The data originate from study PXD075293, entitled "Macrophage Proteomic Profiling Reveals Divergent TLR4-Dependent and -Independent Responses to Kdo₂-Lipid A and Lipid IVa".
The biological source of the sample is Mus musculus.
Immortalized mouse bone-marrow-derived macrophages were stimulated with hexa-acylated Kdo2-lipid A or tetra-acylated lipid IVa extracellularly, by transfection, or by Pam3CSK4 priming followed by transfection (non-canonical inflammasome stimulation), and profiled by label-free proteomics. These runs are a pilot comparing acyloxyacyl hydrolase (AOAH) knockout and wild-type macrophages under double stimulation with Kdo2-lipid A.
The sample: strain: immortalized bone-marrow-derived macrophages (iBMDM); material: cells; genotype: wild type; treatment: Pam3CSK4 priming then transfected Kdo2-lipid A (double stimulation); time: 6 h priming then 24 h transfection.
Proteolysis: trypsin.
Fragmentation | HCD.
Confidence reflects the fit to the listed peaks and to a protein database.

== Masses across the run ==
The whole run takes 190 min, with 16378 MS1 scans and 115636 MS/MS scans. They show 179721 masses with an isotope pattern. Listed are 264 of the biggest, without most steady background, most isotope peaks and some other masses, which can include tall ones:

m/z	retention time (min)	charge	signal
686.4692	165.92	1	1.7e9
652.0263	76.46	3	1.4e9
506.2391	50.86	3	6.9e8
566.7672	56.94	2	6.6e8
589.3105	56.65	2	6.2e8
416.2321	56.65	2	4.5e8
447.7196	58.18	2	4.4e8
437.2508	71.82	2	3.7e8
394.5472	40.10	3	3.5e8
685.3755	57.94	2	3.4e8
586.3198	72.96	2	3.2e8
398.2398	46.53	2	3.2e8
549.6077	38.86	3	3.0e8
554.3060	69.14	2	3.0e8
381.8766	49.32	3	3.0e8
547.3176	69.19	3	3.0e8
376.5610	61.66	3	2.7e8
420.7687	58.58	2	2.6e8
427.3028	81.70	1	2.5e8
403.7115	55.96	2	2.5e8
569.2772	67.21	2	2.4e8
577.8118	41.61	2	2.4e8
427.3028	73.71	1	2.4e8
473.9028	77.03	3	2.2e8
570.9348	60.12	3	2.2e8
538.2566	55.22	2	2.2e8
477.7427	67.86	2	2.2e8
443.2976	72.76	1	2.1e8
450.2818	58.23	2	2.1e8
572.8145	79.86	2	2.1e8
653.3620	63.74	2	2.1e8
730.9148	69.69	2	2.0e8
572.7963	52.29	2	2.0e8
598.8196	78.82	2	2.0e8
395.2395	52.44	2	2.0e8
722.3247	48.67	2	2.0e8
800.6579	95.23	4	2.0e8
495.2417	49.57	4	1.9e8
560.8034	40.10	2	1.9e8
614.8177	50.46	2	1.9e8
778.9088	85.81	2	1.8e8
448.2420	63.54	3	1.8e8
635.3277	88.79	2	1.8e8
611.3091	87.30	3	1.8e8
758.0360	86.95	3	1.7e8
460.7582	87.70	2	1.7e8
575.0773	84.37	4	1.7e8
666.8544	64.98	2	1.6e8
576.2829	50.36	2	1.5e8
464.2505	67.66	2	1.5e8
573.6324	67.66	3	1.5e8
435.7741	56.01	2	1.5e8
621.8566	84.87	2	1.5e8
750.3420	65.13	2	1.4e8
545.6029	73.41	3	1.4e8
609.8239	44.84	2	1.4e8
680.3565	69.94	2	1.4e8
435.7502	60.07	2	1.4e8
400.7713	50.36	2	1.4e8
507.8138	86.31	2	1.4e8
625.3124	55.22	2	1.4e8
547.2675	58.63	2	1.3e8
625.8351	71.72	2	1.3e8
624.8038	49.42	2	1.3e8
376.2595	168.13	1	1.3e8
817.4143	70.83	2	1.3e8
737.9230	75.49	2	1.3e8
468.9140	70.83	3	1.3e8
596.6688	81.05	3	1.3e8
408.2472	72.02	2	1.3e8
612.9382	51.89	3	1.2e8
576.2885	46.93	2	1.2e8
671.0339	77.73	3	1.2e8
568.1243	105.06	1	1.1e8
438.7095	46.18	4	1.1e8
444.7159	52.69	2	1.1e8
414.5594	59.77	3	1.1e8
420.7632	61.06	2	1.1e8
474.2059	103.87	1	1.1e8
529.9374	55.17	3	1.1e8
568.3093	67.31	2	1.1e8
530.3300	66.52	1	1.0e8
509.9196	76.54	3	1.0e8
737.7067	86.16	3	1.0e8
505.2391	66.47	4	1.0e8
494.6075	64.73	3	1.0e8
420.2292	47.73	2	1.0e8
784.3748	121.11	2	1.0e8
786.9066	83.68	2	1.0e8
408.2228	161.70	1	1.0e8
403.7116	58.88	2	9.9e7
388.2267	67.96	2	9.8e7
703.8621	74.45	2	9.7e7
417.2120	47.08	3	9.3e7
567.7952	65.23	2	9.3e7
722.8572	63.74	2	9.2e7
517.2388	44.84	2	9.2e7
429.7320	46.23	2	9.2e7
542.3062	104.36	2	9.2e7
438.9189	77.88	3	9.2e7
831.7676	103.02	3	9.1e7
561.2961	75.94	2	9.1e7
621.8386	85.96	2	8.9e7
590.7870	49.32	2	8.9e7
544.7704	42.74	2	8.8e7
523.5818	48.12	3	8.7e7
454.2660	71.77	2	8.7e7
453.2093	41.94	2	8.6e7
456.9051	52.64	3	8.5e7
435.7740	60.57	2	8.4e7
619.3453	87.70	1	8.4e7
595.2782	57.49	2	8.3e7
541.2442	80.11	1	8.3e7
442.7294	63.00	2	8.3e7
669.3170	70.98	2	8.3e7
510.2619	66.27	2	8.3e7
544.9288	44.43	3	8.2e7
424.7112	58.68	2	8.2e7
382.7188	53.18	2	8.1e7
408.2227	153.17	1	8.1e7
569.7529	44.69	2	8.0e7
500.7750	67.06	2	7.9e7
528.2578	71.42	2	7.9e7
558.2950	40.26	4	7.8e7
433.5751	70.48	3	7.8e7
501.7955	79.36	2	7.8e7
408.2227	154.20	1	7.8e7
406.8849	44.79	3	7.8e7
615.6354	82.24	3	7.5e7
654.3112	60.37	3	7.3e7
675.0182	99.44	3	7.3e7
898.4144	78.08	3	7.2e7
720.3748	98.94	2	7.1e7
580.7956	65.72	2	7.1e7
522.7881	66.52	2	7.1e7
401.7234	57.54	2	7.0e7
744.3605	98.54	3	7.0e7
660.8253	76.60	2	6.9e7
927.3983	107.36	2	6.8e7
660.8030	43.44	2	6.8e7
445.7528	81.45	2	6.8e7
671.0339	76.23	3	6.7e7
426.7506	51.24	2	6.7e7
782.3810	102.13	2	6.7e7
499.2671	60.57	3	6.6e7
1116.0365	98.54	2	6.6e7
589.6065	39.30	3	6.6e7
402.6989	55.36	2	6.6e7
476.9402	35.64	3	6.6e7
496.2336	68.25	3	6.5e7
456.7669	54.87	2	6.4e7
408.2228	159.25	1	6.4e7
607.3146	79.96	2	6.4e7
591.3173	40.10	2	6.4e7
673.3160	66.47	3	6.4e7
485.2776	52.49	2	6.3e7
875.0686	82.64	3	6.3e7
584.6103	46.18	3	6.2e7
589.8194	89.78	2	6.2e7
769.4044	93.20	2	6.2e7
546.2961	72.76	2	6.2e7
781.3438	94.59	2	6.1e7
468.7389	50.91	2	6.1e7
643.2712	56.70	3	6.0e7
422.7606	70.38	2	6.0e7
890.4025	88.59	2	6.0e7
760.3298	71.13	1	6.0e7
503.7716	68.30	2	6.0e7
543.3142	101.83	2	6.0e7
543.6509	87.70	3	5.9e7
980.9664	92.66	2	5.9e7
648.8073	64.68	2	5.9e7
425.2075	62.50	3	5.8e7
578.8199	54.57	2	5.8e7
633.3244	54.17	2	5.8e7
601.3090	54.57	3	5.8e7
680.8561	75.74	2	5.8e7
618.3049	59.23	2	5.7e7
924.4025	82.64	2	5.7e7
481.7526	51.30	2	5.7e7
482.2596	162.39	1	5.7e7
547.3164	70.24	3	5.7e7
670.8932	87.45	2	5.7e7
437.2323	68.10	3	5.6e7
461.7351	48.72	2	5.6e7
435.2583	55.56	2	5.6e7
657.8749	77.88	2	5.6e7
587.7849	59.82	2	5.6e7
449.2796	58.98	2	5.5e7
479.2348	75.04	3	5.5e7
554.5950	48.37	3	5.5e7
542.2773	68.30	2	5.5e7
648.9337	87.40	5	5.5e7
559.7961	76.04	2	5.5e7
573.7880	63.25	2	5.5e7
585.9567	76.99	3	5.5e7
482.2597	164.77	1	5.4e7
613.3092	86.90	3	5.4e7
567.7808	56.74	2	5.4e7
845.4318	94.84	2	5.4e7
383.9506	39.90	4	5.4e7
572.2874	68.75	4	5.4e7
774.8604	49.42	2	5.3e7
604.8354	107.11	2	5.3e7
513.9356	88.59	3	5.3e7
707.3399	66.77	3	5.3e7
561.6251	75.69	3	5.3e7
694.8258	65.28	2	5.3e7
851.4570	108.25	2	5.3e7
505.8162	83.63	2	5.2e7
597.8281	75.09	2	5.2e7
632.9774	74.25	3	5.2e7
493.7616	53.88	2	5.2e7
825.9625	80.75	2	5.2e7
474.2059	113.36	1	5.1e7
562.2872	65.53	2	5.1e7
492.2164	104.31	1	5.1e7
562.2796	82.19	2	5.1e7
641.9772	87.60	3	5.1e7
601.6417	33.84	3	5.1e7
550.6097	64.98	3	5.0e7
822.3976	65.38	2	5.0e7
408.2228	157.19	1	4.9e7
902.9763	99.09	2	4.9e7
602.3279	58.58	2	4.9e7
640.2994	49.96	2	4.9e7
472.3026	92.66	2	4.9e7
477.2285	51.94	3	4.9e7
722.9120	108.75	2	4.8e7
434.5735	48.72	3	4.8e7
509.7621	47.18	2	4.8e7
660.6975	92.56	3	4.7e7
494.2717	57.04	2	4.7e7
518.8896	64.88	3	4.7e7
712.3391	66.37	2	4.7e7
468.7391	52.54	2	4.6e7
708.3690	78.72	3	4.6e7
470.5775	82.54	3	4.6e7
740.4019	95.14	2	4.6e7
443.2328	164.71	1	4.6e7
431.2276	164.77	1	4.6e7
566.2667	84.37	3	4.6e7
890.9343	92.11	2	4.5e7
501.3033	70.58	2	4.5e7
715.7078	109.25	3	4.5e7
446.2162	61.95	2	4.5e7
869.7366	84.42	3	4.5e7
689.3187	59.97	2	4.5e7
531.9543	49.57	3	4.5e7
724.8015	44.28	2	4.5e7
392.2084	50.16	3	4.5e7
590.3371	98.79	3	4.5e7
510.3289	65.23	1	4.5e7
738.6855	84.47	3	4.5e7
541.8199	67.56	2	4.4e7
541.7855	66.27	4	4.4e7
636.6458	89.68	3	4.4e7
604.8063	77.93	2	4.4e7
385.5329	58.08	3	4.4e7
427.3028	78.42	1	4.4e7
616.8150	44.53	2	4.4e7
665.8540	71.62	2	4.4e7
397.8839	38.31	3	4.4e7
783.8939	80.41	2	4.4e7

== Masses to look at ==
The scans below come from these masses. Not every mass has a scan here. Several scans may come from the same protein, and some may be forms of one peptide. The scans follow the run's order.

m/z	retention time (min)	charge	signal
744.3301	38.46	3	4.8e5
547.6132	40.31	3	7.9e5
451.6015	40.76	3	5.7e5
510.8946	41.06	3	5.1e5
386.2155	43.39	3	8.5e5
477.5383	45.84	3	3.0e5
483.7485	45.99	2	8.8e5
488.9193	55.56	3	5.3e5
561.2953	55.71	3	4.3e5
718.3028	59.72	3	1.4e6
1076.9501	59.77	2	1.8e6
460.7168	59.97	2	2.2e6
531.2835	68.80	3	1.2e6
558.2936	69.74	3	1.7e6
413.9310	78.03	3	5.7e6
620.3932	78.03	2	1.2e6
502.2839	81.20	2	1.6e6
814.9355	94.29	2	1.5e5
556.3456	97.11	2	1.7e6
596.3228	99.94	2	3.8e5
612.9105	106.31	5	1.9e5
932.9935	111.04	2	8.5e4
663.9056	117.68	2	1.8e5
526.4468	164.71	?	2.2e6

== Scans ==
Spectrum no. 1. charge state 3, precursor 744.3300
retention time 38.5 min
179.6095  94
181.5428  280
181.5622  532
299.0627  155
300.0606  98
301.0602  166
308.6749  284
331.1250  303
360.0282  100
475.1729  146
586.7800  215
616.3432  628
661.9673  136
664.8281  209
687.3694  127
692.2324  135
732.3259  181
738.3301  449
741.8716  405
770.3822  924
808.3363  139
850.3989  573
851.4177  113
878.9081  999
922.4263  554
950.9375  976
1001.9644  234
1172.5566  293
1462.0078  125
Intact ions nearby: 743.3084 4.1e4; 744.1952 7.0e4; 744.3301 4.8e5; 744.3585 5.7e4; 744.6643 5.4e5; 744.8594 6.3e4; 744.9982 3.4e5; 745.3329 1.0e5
Best candidate: GGDTGSGC[+57.0215]GPGRPEGDSAPAATTR
ID confidence: 90%
Protein: VCP nuclear cofactor family member 1 (Vcf1, A2A6P4)
Peak labels: 878.9081: y18 2+ | 950.9375: y20 2+ | 770.3822: y16 2+ | 616.3432: y6 | 850.3989: y17 2+ | 922.4263: y19 2+ | 738.3301: prec-H2O 3+ | 741.8716: y15 2+ | 331.1250: b4 | 1172.5566: y12 | 308.6749: y6 2+ | 586.7800: y12 2+ | 664.8281: y13 2+ | 475.1729: b6 | 808.3363: b18 2+ | 692.2324: b8 | 687.3694: y7

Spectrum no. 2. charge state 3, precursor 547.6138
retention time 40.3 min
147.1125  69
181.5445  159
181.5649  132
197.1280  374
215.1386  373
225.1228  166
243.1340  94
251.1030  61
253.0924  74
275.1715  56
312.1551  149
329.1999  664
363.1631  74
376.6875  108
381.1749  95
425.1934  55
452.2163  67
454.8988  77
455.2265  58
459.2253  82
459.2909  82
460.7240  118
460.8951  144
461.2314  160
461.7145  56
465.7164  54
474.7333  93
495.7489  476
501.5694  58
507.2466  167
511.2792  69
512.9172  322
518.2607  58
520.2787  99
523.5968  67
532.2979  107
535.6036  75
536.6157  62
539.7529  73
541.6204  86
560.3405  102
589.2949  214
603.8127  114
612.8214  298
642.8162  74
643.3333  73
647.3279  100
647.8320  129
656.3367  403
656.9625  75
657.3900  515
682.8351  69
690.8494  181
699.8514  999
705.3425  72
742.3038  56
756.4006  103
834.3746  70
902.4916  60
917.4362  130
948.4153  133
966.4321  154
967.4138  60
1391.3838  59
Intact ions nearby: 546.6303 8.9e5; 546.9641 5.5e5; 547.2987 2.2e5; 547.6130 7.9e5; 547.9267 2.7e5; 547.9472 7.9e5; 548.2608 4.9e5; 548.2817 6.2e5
Best candidate: ELSSGQHSGTPTALQK
ID confidence: 99%
Protein: Isoform 4 of cAMP-dependent protein kinase catalytic subunit beta (Prkacb, P68181-4)
Peak labels: 699.8514: y14 2+ | 329.1999: y6 2+ | 657.3900: y6 | 656.3367: y13 2+ | 215.1386: a2 | 612.8214: y12 2+ | 690.8494: y14-H2O 2+ | 225.1228: b2-H2O | 966.4321: b10-H2O | 312.1551: b3-H2O | 647.8320: y13-H2O 2+ iso1 | 603.8127: y12-H2O 2+ | 756.4006: y15 2+ | 560.3405: y5 | 647.3279: y13-H2O 2+ | 520.2787: y10 2+ | 243.1340: b2 | 459.2909: y4 | 511.2792: y10-H2O 2+ | 147.1125: y1 | 902.4916: y9 | 967.4138: b10-NH3 | 275.1715: y2

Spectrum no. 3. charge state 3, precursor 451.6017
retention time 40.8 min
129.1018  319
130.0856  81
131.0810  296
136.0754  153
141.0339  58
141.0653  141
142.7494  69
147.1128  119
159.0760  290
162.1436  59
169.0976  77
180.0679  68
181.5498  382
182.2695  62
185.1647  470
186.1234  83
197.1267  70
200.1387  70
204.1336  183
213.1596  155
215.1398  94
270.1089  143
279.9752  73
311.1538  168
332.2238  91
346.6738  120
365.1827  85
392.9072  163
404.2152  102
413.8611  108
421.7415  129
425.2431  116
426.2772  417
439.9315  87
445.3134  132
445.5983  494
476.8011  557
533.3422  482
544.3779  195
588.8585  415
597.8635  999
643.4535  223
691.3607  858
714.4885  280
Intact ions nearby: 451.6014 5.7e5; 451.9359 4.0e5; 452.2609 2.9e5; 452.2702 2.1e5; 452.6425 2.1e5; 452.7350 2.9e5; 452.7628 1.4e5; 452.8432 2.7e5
Best candidate: GTEITHAVVIK[+57.0215]K
ID confidence: 70%
Runners-up: none of these 30%
Protein: Eukaryotic translation initiation factor 3 subunit C (Eif3c, Q8R1B4), if the peptide is right
Peak labels: 597.8635: y10 2+ | 476.8011: y8 2+ | 445.5983: prec-H2O 3+ | 533.3422: y9 2+ | 185.1647: int. VI-CO | 426.2772: y7 2+ | 588.8585: y10-H2O 2+ | 129.1018: y1-H2O | 131.0810: a2 | 159.0760: b2 | 714.4885: y6 | 643.4535: y5 | 544.3779: y4 | 311.1538: b6-H2O 2+ | 213.1596: int. VI | 270.1089: b3-H2O | 141.0653: b2-H2O | 445.3134: y3 | 346.6738: b7-H2O 2+ | 147.1128: y1 | 215.1398: int. IT | 130.0856: y1-NH3 | 197.1267: int. IT-H2O

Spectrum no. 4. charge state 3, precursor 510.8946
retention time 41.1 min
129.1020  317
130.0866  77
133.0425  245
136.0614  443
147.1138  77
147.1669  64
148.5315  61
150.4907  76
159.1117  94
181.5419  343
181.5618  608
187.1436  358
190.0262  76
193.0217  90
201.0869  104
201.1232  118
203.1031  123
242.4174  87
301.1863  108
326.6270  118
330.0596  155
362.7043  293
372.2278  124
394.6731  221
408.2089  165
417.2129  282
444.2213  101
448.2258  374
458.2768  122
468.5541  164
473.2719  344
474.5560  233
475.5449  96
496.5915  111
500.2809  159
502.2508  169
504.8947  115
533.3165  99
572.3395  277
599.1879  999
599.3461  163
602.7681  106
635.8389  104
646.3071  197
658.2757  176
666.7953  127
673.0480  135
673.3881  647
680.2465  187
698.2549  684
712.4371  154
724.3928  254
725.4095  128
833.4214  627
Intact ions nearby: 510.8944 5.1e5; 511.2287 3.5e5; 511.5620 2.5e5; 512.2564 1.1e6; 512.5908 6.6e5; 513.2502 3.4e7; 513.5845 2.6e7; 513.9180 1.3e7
Best candidate: HC[+57.0215]EDGVC[+57.0215]TVTAGPK
ID confidence: 99%
Protein: Nuclear factor NF-kappa-B p105 subunit (Nfkb1, P25799)
Peak labels: 599.1879: b5 | 698.2549: b6 | 673.3881: y7 | 833.4214: y8 | 473.2719: y5 | 129.1020: y1-H2O | 417.2129: y8 2+ | 572.3395: y6 | 133.0425: Imm-C(cam) | 680.2465: b6-H2O | 408.2089: y8-H2O 2+ | 372.2278: y4 | 504.8947: prec-H2O 3+ | 301.1863: y3 | 147.1138: y1 | 130.0866: y1-NH3

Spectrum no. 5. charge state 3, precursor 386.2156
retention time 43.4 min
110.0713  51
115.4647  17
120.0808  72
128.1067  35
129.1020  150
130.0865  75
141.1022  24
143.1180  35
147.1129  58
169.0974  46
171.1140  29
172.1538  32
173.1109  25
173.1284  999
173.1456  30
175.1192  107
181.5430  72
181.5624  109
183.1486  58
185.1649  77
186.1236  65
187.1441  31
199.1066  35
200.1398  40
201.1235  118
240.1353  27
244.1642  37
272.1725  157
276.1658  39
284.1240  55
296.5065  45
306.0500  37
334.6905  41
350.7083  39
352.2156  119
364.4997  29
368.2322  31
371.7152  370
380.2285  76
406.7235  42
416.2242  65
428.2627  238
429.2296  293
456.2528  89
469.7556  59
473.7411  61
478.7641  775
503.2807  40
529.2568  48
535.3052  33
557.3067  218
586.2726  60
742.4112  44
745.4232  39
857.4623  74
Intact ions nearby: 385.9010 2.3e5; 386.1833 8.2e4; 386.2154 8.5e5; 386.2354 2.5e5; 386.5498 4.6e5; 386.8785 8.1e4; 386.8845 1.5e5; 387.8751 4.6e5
Best candidate: SIVDK[+57.0215]EGVPR
ID confidence: 75%
Runners-up: none of these 25%
Protein: Eukaryotic translation initiation factor 3 subunit C (Eif3c, Q8R1B4), if the peptide is right
Peak labels: 173.1284: a2 | 478.7641: y8 2+ | 371.7152: y6 2+ | 429.2296: y7 2+ | 428.2627: y4 | 557.3067: y5 | 272.1725: y2 | 201.1235: b2 | 175.1192: y1 | 186.1236: y3 2+ | 469.7556: y8-H2O 2+ | 535.3052: y9 2+

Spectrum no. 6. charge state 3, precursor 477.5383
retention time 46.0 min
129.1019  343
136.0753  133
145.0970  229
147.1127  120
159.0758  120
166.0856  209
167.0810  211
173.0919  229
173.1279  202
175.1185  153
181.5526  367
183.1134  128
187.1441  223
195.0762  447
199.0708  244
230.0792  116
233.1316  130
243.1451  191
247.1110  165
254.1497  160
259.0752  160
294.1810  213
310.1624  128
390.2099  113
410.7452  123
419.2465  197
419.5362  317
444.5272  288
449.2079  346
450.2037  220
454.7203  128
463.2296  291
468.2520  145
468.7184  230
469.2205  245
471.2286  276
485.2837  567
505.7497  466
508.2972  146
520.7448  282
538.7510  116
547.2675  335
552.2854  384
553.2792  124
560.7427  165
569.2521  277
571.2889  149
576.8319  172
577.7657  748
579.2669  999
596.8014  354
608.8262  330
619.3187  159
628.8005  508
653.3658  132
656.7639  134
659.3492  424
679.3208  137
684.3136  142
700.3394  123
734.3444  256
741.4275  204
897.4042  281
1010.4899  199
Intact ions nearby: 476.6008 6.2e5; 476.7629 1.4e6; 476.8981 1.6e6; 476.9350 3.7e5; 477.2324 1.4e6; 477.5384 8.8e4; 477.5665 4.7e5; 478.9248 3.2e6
Best candidate: EM[+15.9949]NDAAMVYTNR
ID confidence: 65%
Runners-up: EMNDAAM[+15.9949]VYTNR 5%; none of these 30%
The peaks do not settle the modification site.
Peak labels for the first candidate: 577.7657: y10 2+ | 463.2296: y8 2+ | 520.7448: y9 2+ | 569.2521: y10-NH3 2+ | 259.0752: b2-H2O | 175.1185: y1 | 136.0753: Imm-Y | 454.7203: y8-NH3 2+ | 553.2792: y4 | 390.2099: y3

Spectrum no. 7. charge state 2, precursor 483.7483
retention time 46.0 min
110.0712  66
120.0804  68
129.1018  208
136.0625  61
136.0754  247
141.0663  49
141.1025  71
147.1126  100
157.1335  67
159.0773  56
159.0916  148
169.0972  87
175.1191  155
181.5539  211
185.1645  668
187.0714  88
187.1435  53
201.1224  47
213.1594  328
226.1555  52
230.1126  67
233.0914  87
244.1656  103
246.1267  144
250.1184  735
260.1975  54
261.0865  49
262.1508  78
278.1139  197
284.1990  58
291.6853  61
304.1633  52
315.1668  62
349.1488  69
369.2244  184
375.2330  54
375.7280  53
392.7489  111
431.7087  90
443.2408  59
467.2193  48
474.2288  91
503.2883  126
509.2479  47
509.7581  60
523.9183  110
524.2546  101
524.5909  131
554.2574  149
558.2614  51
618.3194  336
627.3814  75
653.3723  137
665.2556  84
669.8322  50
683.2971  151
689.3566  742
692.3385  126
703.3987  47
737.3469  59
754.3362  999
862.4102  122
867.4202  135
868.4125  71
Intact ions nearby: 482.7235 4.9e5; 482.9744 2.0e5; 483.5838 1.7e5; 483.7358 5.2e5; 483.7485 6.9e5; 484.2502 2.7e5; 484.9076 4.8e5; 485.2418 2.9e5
Best candidate: VLAESYER
ID confidence: 99%
Protein: Cytoplasmic aconitate hydratase (Aco1, P28271)
Peak labels: 754.3362: y6 | 185.1645: a2 | 213.1594: b2 | 136.0754: Imm-Y | 175.1191: y1 | 683.2971: y5 | 554.2574: y4 | 867.4202: y7 | 284.1990: b3 | 304.1633: y2

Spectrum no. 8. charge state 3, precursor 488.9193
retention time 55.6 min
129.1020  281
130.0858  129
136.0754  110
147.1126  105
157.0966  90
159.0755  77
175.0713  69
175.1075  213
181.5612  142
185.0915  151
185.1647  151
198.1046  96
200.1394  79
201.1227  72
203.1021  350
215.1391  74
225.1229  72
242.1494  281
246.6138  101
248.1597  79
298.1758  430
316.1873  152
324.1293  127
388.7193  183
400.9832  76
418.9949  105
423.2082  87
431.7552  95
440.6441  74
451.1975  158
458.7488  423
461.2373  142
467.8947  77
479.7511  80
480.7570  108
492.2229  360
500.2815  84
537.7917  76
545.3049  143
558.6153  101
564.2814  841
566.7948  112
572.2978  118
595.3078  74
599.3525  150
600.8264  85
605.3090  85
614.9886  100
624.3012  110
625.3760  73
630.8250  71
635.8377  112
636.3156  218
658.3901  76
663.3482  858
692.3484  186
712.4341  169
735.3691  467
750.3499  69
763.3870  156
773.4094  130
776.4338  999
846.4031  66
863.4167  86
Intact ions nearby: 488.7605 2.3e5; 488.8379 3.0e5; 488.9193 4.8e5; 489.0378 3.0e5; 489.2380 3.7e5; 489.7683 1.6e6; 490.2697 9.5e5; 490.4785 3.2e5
Best candidate: EKTETLASLEDTK
ID confidence: 90%
Protein: CAP-Gly domain-containing linker protein 1 (Clip1, Q922J3)
Peak labels: 492.2229: y4 | 129.1020: y1-H2O | 692.3484: y6 | 763.3870: y7 | 773.4094: b7 | 130.0858: y1-NH3 | 480.7570: y9-NH3 2+ | 147.1126: y1 | 246.6138: y4 2+ | 605.3090: y5 | 248.1597: y2 | 595.3078: y11-H2O 2+

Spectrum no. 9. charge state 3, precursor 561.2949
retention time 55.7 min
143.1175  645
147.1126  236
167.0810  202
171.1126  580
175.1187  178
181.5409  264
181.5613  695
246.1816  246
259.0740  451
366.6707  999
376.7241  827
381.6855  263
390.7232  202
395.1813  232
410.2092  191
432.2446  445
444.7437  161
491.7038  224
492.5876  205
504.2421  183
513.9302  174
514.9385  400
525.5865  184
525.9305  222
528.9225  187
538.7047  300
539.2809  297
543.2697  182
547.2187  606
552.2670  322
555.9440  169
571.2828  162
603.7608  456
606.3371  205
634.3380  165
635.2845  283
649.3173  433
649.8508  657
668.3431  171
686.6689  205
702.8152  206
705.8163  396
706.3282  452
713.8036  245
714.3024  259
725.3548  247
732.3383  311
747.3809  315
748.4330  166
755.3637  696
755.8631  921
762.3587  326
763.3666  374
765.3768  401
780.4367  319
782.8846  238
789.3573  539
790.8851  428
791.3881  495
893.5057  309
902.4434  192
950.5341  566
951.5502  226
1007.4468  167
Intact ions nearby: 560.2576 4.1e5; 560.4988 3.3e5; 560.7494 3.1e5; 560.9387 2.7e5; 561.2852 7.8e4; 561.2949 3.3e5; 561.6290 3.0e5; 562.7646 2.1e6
Best candidate: VGERQPLLGPPESM[+15.9949]R
ID confidence: 90%
Protein: Eukaryotic translation initiation factor 3 subunit C (Eif3c, Q8R1B4)
Peak labels: 366.6707: y6 2+ | 950.5341: b9 | 789.3573: y7 | 780.4367: b7 | 732.3383: y6 | 893.5057: b8 | 635.2845: y5 | 725.3548: y7-CH4SO | 782.8846: y14-H2O 2+ | 395.1813: y7 2+ | 390.7232: b7 2+ | 902.4434: y8 | 175.1187: y1 | 571.2828: y5-CH4SO

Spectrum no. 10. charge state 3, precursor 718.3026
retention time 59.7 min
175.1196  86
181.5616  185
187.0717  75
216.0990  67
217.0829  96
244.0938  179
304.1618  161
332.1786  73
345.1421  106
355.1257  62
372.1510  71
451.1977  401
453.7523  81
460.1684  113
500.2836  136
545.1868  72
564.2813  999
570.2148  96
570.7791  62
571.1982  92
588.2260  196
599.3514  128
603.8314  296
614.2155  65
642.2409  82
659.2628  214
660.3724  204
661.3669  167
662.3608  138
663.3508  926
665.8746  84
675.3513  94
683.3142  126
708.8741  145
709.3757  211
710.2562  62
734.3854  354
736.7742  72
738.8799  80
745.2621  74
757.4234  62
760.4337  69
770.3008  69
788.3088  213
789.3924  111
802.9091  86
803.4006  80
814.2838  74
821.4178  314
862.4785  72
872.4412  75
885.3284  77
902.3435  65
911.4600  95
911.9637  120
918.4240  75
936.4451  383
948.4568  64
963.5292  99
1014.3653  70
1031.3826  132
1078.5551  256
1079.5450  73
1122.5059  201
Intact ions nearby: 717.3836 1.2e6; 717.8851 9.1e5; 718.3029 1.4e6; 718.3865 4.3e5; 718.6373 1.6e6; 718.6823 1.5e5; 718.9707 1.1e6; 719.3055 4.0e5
Best candidate: SEQDQAENEGEDSAVLM[+15.9949]ER
ID confidence: 99%
Protein: Eukaryotic translation initiation factor 3 subunit C (Eif3c, Q8R1B4)
Peak labels: 564.2813: y4 | 663.3508: y5 | 451.1977: y3 | 936.4451: y8 | 734.3854: y6 | 821.4178: y7 | 659.2628: b6 | 788.3088: b7 | 1122.5059: y10 | 588.2260: b5 | 244.0938: int. QD | 304.1618: y2 | 500.2836: y4-CH4SO | 1031.3826: b9 | 599.3514: y5-CH4SO | 460.1684: b4 | 345.1421: b3 | 570.2148: b5-H2O | 217.0829: b2 | 571.1982: b5-NH3 | 175.1196: y1 | 642.2409: b6-NH3 | 803.4006: y7-H2O | 885.3284: b8-NH3 | 187.0717: int. EG | 332.1786: y5 2+ | 372.1510: int. QDQ | 1014.3653: b9-NH3 | 770.3008: b7-H2O | 216.0990: int. QD-CO | 902.3435: b8 | 757.4234: y7-CH4SO

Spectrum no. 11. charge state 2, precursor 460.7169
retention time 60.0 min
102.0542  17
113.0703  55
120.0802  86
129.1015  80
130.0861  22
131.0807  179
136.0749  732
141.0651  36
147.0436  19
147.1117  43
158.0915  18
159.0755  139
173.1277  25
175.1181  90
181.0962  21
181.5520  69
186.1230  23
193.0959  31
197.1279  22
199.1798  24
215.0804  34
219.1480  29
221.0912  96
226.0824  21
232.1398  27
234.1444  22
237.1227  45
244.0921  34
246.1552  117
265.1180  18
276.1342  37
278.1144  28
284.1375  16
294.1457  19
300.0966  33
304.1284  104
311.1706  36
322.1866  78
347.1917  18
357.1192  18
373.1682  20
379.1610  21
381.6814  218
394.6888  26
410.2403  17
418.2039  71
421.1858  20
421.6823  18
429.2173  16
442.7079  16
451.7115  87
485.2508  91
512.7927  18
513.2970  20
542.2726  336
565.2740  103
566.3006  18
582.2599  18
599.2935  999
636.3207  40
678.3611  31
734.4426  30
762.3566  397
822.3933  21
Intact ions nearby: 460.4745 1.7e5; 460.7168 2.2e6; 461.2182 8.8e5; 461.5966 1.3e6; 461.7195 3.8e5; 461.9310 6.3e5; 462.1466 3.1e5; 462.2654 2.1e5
Best candidate: GTYGGYFR
ID confidence: 99%
Protein: Eukaryotic translation initiation factor 3 subunit C (Eif3c, Q8R1B4)
Peak labels: 599.2935: y5 | 136.0749: Imm-Y | 762.3566: y6 | 542.2726: y4 | 381.6814: y6 2+ | 131.0807: a2 | 159.0755: b2 | 304.1284: b3-H2O | 221.0912: int. YG | 485.2508: y3 | 175.1181: y1 | 451.7115: prec-H2O 2+ | 120.0802: Imm-F | 322.1866: y2 | 237.1227: int. TY-CO | 141.0651: b2-H2O | 193.0959: int. YG-CO | 278.1144: int. YGG | 379.1610: b4 | 373.1682: y6-NH3 2+ | 294.1457: a3 | 265.1180: int. TY | 158.0915: y1-NH3

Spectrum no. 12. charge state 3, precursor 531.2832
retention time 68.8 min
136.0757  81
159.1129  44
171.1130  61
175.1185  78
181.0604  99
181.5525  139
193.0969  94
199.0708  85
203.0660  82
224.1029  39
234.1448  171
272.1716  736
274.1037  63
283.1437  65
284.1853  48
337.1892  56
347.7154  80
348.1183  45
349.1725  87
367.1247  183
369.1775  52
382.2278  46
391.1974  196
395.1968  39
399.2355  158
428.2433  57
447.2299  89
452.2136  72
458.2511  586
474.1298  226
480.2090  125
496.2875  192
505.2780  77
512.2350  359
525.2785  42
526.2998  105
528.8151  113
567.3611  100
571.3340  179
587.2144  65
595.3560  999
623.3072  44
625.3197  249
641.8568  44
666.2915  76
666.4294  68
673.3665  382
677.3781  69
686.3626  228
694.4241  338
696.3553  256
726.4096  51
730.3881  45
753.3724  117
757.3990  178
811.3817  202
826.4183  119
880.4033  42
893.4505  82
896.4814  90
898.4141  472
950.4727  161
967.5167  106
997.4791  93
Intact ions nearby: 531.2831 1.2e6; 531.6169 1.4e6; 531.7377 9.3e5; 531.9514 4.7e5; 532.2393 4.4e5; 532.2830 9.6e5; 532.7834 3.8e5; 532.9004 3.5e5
Best candidate: RLEPVVSDAIYDSK
ID confidence: 99%
Protein: Nuclear factor NF-kappa-B p105 subunit (Nfkb1, P25799)
Peak labels: 595.3560: b5 | 898.4141: y8 | 512.2350: y4 | 694.4241: b6 | 696.3553: y6 | 625.3197: y5 | 811.3817: y7 | 496.2875: b4 | 234.1448: y2 | 399.2355: b3 | 967.5167: b9 | 567.3611: a5 | 997.4791: y9 | 896.4814: b8 | 349.1725: y3 | 203.0660: int. SD | 136.0757: Imm-Y | 347.7154: b6 2+ | 666.4294: a6 | 274.1037: int. SDA | 382.2278: b7-H2O 2+ | 880.4033: y8-H2O | 525.2785: prec-H2O 3+

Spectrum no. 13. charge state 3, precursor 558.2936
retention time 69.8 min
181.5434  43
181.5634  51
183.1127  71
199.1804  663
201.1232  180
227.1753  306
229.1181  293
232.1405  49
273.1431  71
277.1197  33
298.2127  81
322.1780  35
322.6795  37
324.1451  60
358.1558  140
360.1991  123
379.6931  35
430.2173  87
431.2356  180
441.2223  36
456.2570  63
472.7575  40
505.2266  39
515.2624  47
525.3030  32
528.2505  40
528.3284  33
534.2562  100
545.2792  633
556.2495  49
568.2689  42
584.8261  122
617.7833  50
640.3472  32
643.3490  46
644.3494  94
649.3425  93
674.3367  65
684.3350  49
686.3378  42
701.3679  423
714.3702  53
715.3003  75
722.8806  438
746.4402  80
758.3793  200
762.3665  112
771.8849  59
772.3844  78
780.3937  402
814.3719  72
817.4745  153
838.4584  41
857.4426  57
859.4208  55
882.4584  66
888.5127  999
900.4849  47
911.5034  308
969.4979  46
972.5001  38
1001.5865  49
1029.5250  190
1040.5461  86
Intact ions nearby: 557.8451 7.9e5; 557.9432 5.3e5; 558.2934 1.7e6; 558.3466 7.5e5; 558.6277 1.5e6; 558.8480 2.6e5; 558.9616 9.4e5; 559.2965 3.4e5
Best candidate: IDFEKEPLGVNAQGR
ID confidence: 99%
Protein: Cytoplasmic aconitate hydratase (Aco1, P28271)
Peak labels: 545.2792: y5 | 722.8806: y13 2+ | 701.3679: y7 | 780.3937: y14 2+ | 911.5034: y9 | 229.1181: b2 | 1029.5250: b9 | 201.1232: a2 | 431.2356: y4 | 360.1991: y3 | 584.8261: y11 2+ | 762.3665: b6 | 534.2562: int. FEKE | 644.3494: y6 | 649.3425: y12 2+ | 430.2173: b7 2+ | 1040.5461: y10 | 772.3844: y14-NH3 2+ iso1 | 273.1431: y5 2+ | 456.2570: y9 2+ | 771.8849: y14-NH3 2+ | 859.4208: b7 | 714.3702: y13-NH3 2+ | 684.3350: y7-NH3 | 232.1405: y2 | 515.2624: b9 2+ | 528.2505: y5-NH3 | 505.2266: b4 | 972.5001: b8 | 322.6795: y6 2+ | 277.1197: int. FE | 640.3472: y12-H2O 2+

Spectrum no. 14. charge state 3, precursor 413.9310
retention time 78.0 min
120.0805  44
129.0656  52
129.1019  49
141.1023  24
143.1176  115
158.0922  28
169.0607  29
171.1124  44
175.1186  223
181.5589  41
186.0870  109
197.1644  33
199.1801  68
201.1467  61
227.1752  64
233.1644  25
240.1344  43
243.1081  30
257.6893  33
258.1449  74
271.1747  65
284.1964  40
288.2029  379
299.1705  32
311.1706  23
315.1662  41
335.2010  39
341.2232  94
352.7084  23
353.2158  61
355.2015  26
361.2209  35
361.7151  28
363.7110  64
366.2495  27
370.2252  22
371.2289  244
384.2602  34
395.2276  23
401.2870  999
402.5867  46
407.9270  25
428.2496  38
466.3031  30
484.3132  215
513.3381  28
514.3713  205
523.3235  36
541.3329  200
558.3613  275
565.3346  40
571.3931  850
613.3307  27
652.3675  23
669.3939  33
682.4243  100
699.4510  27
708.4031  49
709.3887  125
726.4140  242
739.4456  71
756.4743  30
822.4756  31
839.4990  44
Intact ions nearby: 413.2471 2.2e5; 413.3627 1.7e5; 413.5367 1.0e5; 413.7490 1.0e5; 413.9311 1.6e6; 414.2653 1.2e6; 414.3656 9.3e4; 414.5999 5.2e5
Best candidate: KELLGQGLLLR
ID confidence: 99%
Protein: Eukaryotic translation initiation factor 3 subunit C (Eif3c, Q8R1B4)
Peak labels: 401.2870: y3 | 571.3931: y5 | 288.2029: y2 | 371.2289: b3 | 726.4140: b7 | 175.1186: y1 | 484.3132: b4 | 514.3713: y4 | 541.3329: b5 | 709.3887: b7-NH3 | 143.1176: int. LG-CO | 186.0870: int. GQ | 682.4243: y6-NH3 | 258.1449: b2 | 739.4456: y7-NH3 | 199.1801: int. LL-CO | 227.1752: int. LL | 363.7110: b7 2+ | 353.2158: b3-H2O | 201.1467: y3 2+ | 708.4031: b7-H2O | 171.1124: int. LG | 839.4990: b8 | 240.1344: b2-H2O | 284.1964: int. LLG | 335.2010: b6 2+ | 523.3235: b5-H2O | 384.2602: y3-NH3 | 669.3939: b6 | 257.6893: y4 2+ | 299.1705: int. LGQ | 822.4756: b8-NH3 | 756.4743: y7 | 466.3031: b4-H2O | 243.1081: int. GQG | 513.3381: a5 | 158.0922: y1-NH3 | 699.4510: y6 | 355.2015: b7-NH3 2+ | 407.9270: prec-H2O 3+ | 652.3675: b6-NH3 | 370.2252: y7-NH3 2+

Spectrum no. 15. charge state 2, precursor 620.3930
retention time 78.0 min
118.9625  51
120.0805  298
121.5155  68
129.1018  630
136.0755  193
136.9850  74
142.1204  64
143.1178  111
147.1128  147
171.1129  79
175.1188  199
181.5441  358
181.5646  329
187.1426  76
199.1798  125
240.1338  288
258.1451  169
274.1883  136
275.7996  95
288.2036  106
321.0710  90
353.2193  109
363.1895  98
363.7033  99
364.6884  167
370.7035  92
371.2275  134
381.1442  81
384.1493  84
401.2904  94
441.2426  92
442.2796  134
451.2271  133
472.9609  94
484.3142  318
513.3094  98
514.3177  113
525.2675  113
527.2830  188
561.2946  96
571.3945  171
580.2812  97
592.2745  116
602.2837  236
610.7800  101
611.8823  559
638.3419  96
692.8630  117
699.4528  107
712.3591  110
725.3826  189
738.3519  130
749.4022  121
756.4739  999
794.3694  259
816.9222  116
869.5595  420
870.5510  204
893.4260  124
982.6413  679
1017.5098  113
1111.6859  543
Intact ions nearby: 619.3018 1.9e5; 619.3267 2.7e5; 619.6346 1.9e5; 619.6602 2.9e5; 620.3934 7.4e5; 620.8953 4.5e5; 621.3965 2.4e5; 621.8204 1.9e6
Same neutral mass as scan 14, at another charge and at about the same time. Shared peaks include that scan's b3, b4, y1, y2, y3, y5, y6 and y7.
Best candidate: KELLGQGLLLR
ID confidence: 99%
Protein: Eukaryotic translation initiation factor 3 subunit C (Eif3c, Q8R1B4)
Peak labels: 756.4739: y7 | 982.6413: y9 | 611.8823: prec-NH3 2+ | 1111.6859: y10 | 869.5595: y8 | 484.3142: b4 | 240.1338: b2-H2O | 175.1188: y1 | 571.3945: y5 | 258.1451: b2 | 371.2275: b3 | 143.1178: int. LG-CO | 353.2193: b3-H2O | 699.4528: y6 | 288.2036: y2 | 401.2904: y3 | 171.1129: int. LG

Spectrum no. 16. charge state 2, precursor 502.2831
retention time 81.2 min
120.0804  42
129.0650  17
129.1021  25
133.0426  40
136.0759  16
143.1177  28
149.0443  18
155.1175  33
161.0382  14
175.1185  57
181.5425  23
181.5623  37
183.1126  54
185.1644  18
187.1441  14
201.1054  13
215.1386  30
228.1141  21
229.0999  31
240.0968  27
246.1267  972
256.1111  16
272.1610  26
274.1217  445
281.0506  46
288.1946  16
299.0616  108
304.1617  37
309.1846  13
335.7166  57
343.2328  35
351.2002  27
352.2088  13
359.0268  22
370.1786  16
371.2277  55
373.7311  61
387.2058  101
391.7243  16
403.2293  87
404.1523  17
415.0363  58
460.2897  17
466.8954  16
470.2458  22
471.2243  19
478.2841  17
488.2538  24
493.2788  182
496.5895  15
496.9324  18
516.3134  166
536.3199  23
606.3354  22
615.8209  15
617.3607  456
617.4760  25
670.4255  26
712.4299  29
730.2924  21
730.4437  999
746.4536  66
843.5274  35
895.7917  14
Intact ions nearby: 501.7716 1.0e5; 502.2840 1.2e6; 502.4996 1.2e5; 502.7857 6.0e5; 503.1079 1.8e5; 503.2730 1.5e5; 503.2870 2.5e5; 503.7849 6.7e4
Best candidate: C[+57.0215]ILTLVER
ID confidence: 99%
Protein: Eukaryotic translation initiation factor 3 subunit C (Eif3c, Q8R1B4)
Peak labels: 730.4437: y6 | 246.1267: a2 | 617.3607: y5 | 274.1217: b2 | 493.2788: prec-H2O 2+ | 516.3134: y4 | 387.2058: b3 | 403.2293: y3 | 175.1185: y1 | 133.0426: a1 | 304.1617: y2 | 843.5274: y7 | 215.1386: int. LT | 712.4299: y6-H2O | 488.2538: b4 | 470.2458: b4-H2O | 256.1111: b2-H2O | 187.1441: int. LT-CO | 309.1846: y5 2+

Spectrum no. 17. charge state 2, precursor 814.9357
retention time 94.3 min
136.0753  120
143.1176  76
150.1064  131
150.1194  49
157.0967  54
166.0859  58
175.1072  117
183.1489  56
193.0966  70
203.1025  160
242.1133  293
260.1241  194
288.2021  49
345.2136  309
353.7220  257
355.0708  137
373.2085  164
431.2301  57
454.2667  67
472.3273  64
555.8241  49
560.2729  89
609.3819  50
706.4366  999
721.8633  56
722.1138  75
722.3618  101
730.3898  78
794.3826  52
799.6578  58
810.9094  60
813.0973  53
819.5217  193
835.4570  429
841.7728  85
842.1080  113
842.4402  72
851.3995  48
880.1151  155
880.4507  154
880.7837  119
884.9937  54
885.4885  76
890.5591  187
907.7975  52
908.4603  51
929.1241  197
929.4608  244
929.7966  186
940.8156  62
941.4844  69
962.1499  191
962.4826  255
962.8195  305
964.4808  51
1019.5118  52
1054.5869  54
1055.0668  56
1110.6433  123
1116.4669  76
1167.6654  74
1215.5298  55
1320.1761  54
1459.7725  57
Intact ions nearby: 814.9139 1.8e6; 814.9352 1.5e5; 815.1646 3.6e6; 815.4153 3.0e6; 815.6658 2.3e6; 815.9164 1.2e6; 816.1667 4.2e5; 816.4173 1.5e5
Best candidate: unassigned

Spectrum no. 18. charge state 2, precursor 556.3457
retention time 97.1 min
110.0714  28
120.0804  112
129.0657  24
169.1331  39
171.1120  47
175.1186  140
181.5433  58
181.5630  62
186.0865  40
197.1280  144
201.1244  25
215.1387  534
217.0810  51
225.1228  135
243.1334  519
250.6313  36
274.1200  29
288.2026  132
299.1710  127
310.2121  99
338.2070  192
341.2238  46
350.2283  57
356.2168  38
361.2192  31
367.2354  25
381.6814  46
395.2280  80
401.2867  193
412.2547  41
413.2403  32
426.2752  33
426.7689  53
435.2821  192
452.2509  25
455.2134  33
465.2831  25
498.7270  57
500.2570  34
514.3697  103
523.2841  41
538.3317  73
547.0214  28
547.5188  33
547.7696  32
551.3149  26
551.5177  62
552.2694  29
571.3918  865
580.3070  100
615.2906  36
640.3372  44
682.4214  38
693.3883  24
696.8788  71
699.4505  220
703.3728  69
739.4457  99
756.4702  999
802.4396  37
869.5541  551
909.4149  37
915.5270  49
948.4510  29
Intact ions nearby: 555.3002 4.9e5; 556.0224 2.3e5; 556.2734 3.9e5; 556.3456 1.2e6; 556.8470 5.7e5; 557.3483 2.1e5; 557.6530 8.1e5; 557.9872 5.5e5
Relative to scan 14, the neutral mass is about 128.09 Da lighter. Shared peaks include that scan's y1, y2, y3, y4, y5, y6 and y7. Moved by the same mass: scan 14's b3 to 243.1334 (b2 here), b4 to 356.2168 (b3 here), b5 to 413.2403 (b4 here).
Best candidate: ELLGQGLLLR
ID confidence: 99%
Protein: Eukaryotic translation initiation factor 3 subunit C (Eif3c, Q8R1B4)
Peak labels: 756.4702: y7 | 571.3918: y5 | 869.5541: y8 | 215.1387: a2 | 243.1334: b2 | 699.4505: y6 | 401.2867: y3 | 338.2070: b3-H2O | 435.2821: y8 2+ | 175.1186: y1 | 225.1228: b2-H2O | 288.2026: y2 | 299.1710: int. LGQ | 514.3697: y4 | 580.3070: b6-H2O | 739.4457: y7-NH3 | 395.2280: b4-H2O | 350.2283: y6 2+ | 426.7689: y8-NH3 2+ | 171.1120: int. LG | 412.2547: int. LLGQ | 523.2841: b5-H2O | 186.0865: int. GQ | 356.2168: b3 | 682.4214: y6-NH3 | 413.2403: b4 | 693.3883: b7-H2O

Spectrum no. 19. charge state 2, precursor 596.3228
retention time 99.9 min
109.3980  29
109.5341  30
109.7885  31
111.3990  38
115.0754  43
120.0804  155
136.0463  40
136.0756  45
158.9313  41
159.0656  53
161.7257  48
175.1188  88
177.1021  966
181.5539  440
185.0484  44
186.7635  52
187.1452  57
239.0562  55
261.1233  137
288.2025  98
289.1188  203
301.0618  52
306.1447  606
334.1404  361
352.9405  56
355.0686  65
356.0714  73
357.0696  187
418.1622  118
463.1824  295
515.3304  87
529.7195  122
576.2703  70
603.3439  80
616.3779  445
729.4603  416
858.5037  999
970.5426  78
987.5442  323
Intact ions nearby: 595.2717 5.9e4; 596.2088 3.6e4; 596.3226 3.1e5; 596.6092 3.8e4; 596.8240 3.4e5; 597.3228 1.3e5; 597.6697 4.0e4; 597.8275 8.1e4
Best candidate: [+57.0215]-FEELTNLIR
ID confidence: 85%
Runners-up: none of these 15%
Protein: Eukaryotic translation initiation factor 3 subunit C (Eif3c, Q8R1B4)
Peak labels: 858.5037: y7 | 177.1021: a1 | 306.1447: a2 | 616.3779: y5 | 729.4603: y6 | 334.1404: b2 | 987.5442: y8 | 463.1824: b3 | 120.0804: Imm-F | 288.2025: y2 | 175.1188: y1 | 515.3304: y4 | 576.2703: b4

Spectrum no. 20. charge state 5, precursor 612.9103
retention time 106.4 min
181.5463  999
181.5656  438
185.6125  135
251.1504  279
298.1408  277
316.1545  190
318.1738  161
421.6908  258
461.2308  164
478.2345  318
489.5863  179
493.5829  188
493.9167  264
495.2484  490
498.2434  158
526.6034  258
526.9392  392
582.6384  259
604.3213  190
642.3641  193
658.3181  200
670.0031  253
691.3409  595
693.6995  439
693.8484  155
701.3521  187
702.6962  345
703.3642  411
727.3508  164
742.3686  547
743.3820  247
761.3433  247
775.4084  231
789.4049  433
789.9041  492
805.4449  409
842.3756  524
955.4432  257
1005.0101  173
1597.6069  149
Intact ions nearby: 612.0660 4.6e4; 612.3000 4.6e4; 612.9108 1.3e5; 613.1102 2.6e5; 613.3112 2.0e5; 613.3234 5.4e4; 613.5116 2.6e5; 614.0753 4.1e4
Best candidate: SQLLAHQFIWNM[+15.9949]KTNIYLDEEGHQK as its M+1 isotope
ID confidence: 35%
Runners-up: SQLLAHQFIW[+15.9949]NMKTNIYLDEEGHQK as its M+1 isotope 5%; none of these 60%
The peaks do not settle the modification site.
Protein: Phosphatidylinositol 4-kinase alpha (Pi4ka, E9Q3L2), if the peptide is right
Peak labels for the first candidate: 842.3756: y7 | 478.2345: y8 2+ | 421.6908: y7 2+ | 743.3820: b12 2+ | 604.3213: b10-NH3 2+ | 727.3508: y6

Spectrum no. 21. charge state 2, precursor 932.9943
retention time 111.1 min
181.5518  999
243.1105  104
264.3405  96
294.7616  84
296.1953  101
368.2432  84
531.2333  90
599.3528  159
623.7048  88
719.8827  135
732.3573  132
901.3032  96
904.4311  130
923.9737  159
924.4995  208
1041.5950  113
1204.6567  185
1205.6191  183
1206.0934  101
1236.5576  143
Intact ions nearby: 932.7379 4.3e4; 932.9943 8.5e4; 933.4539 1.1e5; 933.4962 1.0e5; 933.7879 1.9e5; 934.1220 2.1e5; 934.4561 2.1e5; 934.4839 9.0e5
Best candidate: QNASFLYETVLPVVER
ID confidence: 90%
Protein: Exocyst complex component 8 (Exoc8, Q6PGF7)
Peak labels: 1204.6567: y10 | 599.3528: y5 | 923.9737: prec-H2O 2+ | 1041.5950: y9 | 243.1105: b2 | 296.1953: int. PVV

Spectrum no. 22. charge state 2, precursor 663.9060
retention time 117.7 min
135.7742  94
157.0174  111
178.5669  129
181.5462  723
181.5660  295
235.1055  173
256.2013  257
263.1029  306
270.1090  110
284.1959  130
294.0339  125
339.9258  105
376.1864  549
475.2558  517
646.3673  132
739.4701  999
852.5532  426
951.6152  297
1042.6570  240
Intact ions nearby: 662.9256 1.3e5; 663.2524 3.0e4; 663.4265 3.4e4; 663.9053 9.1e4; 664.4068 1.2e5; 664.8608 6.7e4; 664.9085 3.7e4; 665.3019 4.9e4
Best candidate: DFLVIPSPVLVK
ID confidence: 90%
Protein: Phosphatidylinositol 4-kinase alpha (Pi4ka, E9Q3L2)
Peak labels: 739.4701: y7 | 376.1864: b3 | 475.2558: b4 | 852.5532: y8 | 263.1029: b2 | 951.6152: y9 | 235.1055: a2

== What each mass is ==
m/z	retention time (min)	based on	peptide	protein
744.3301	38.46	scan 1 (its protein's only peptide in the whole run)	GGDTGSGC[+57.0215]GPGRPEGDSAPAATTR	Vcf1 (rests on one peptide)
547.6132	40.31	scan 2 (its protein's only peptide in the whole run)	ELSSGQHSGTPTALQK	Prkacb (rests on one peptide)
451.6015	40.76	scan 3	GTEITHAVVIK[+57.0215]K (uncertain)	Eif3c, if the peptide is right
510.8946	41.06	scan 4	HC[+57.0215]EDGVC[+57.0215]TVTAGPK	Nfkb1
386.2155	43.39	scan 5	SIVDK[+57.0215]EGVPR (uncertain)	Eif3c, if the peptide is right
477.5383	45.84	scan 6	EM[+15.9949]NDAAMVYTNR (uncertain)	-
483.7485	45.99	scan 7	VLAESYER	Aco1
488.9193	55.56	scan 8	EKTETLASLEDTK	Clip1
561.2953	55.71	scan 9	VGERQPLLGPPESM[+15.9949]R	Eif3c
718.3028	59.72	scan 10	SEQDQAENEGEDSAVLM[+15.9949]ER	Eif3c
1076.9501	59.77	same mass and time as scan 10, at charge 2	SEQDQAENEGEDSAVLM[+15.9949]ER	Eif3c
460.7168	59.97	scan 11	GTYGGYFR	Eif3c
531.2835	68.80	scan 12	RLEPVVSDAIYDSK	Nfkb1
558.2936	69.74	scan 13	IDFEKEPLGVNAQGR	Aco1
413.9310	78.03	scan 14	KELLGQGLLLR	Eif3c
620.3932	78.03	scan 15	KELLGQGLLLR	Eif3c
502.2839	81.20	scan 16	C[+57.0215]ILTLVER	Eif3c
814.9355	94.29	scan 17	unlabelled	-
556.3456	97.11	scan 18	ELLGQGLLLR	Eif3c
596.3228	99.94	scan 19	[+57.0215]-FEELTNLIR	Eif3c
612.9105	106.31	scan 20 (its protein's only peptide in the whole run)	SQLLAHQFIWNM[+15.9949]KTNIYLDEEGHQK as its M+1 isotope (only a guess)	Pi4ka, if the peptide is right (rests on one peptide)
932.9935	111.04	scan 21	QNASFLYETVLPVVER	Exoc8
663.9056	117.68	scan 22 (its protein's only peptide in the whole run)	DFLVIPSPVLVK	Pi4ka (rests on one peptide)
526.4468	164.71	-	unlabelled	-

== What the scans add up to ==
- Scans 4 and 12: 2 peptides of Nuclear factor NF-kappa-B p105 subunit (Nfkb1, P25799). These scans cover residues 115-128 and 228-241 of its 971 residues.
- Scans 7 and 13: 2 peptides of Cytoplasmic aconitate hydratase (Aco1, P28271). These scans cover residues 568-582 and 795-802 of its 889 residues.
- Scans 9, 10, 11, 14, 15, 16, 18 and 19: 7 peptides of Eukaryotic translation initiation factor 3 subunit C (Eif3c, Q8R1B4). These scans cover residues 57-65, 441-448, 530-548, 641-651, 718-732 and 877-884 of its 911 residues. Scans 3 and 5 may belong here too.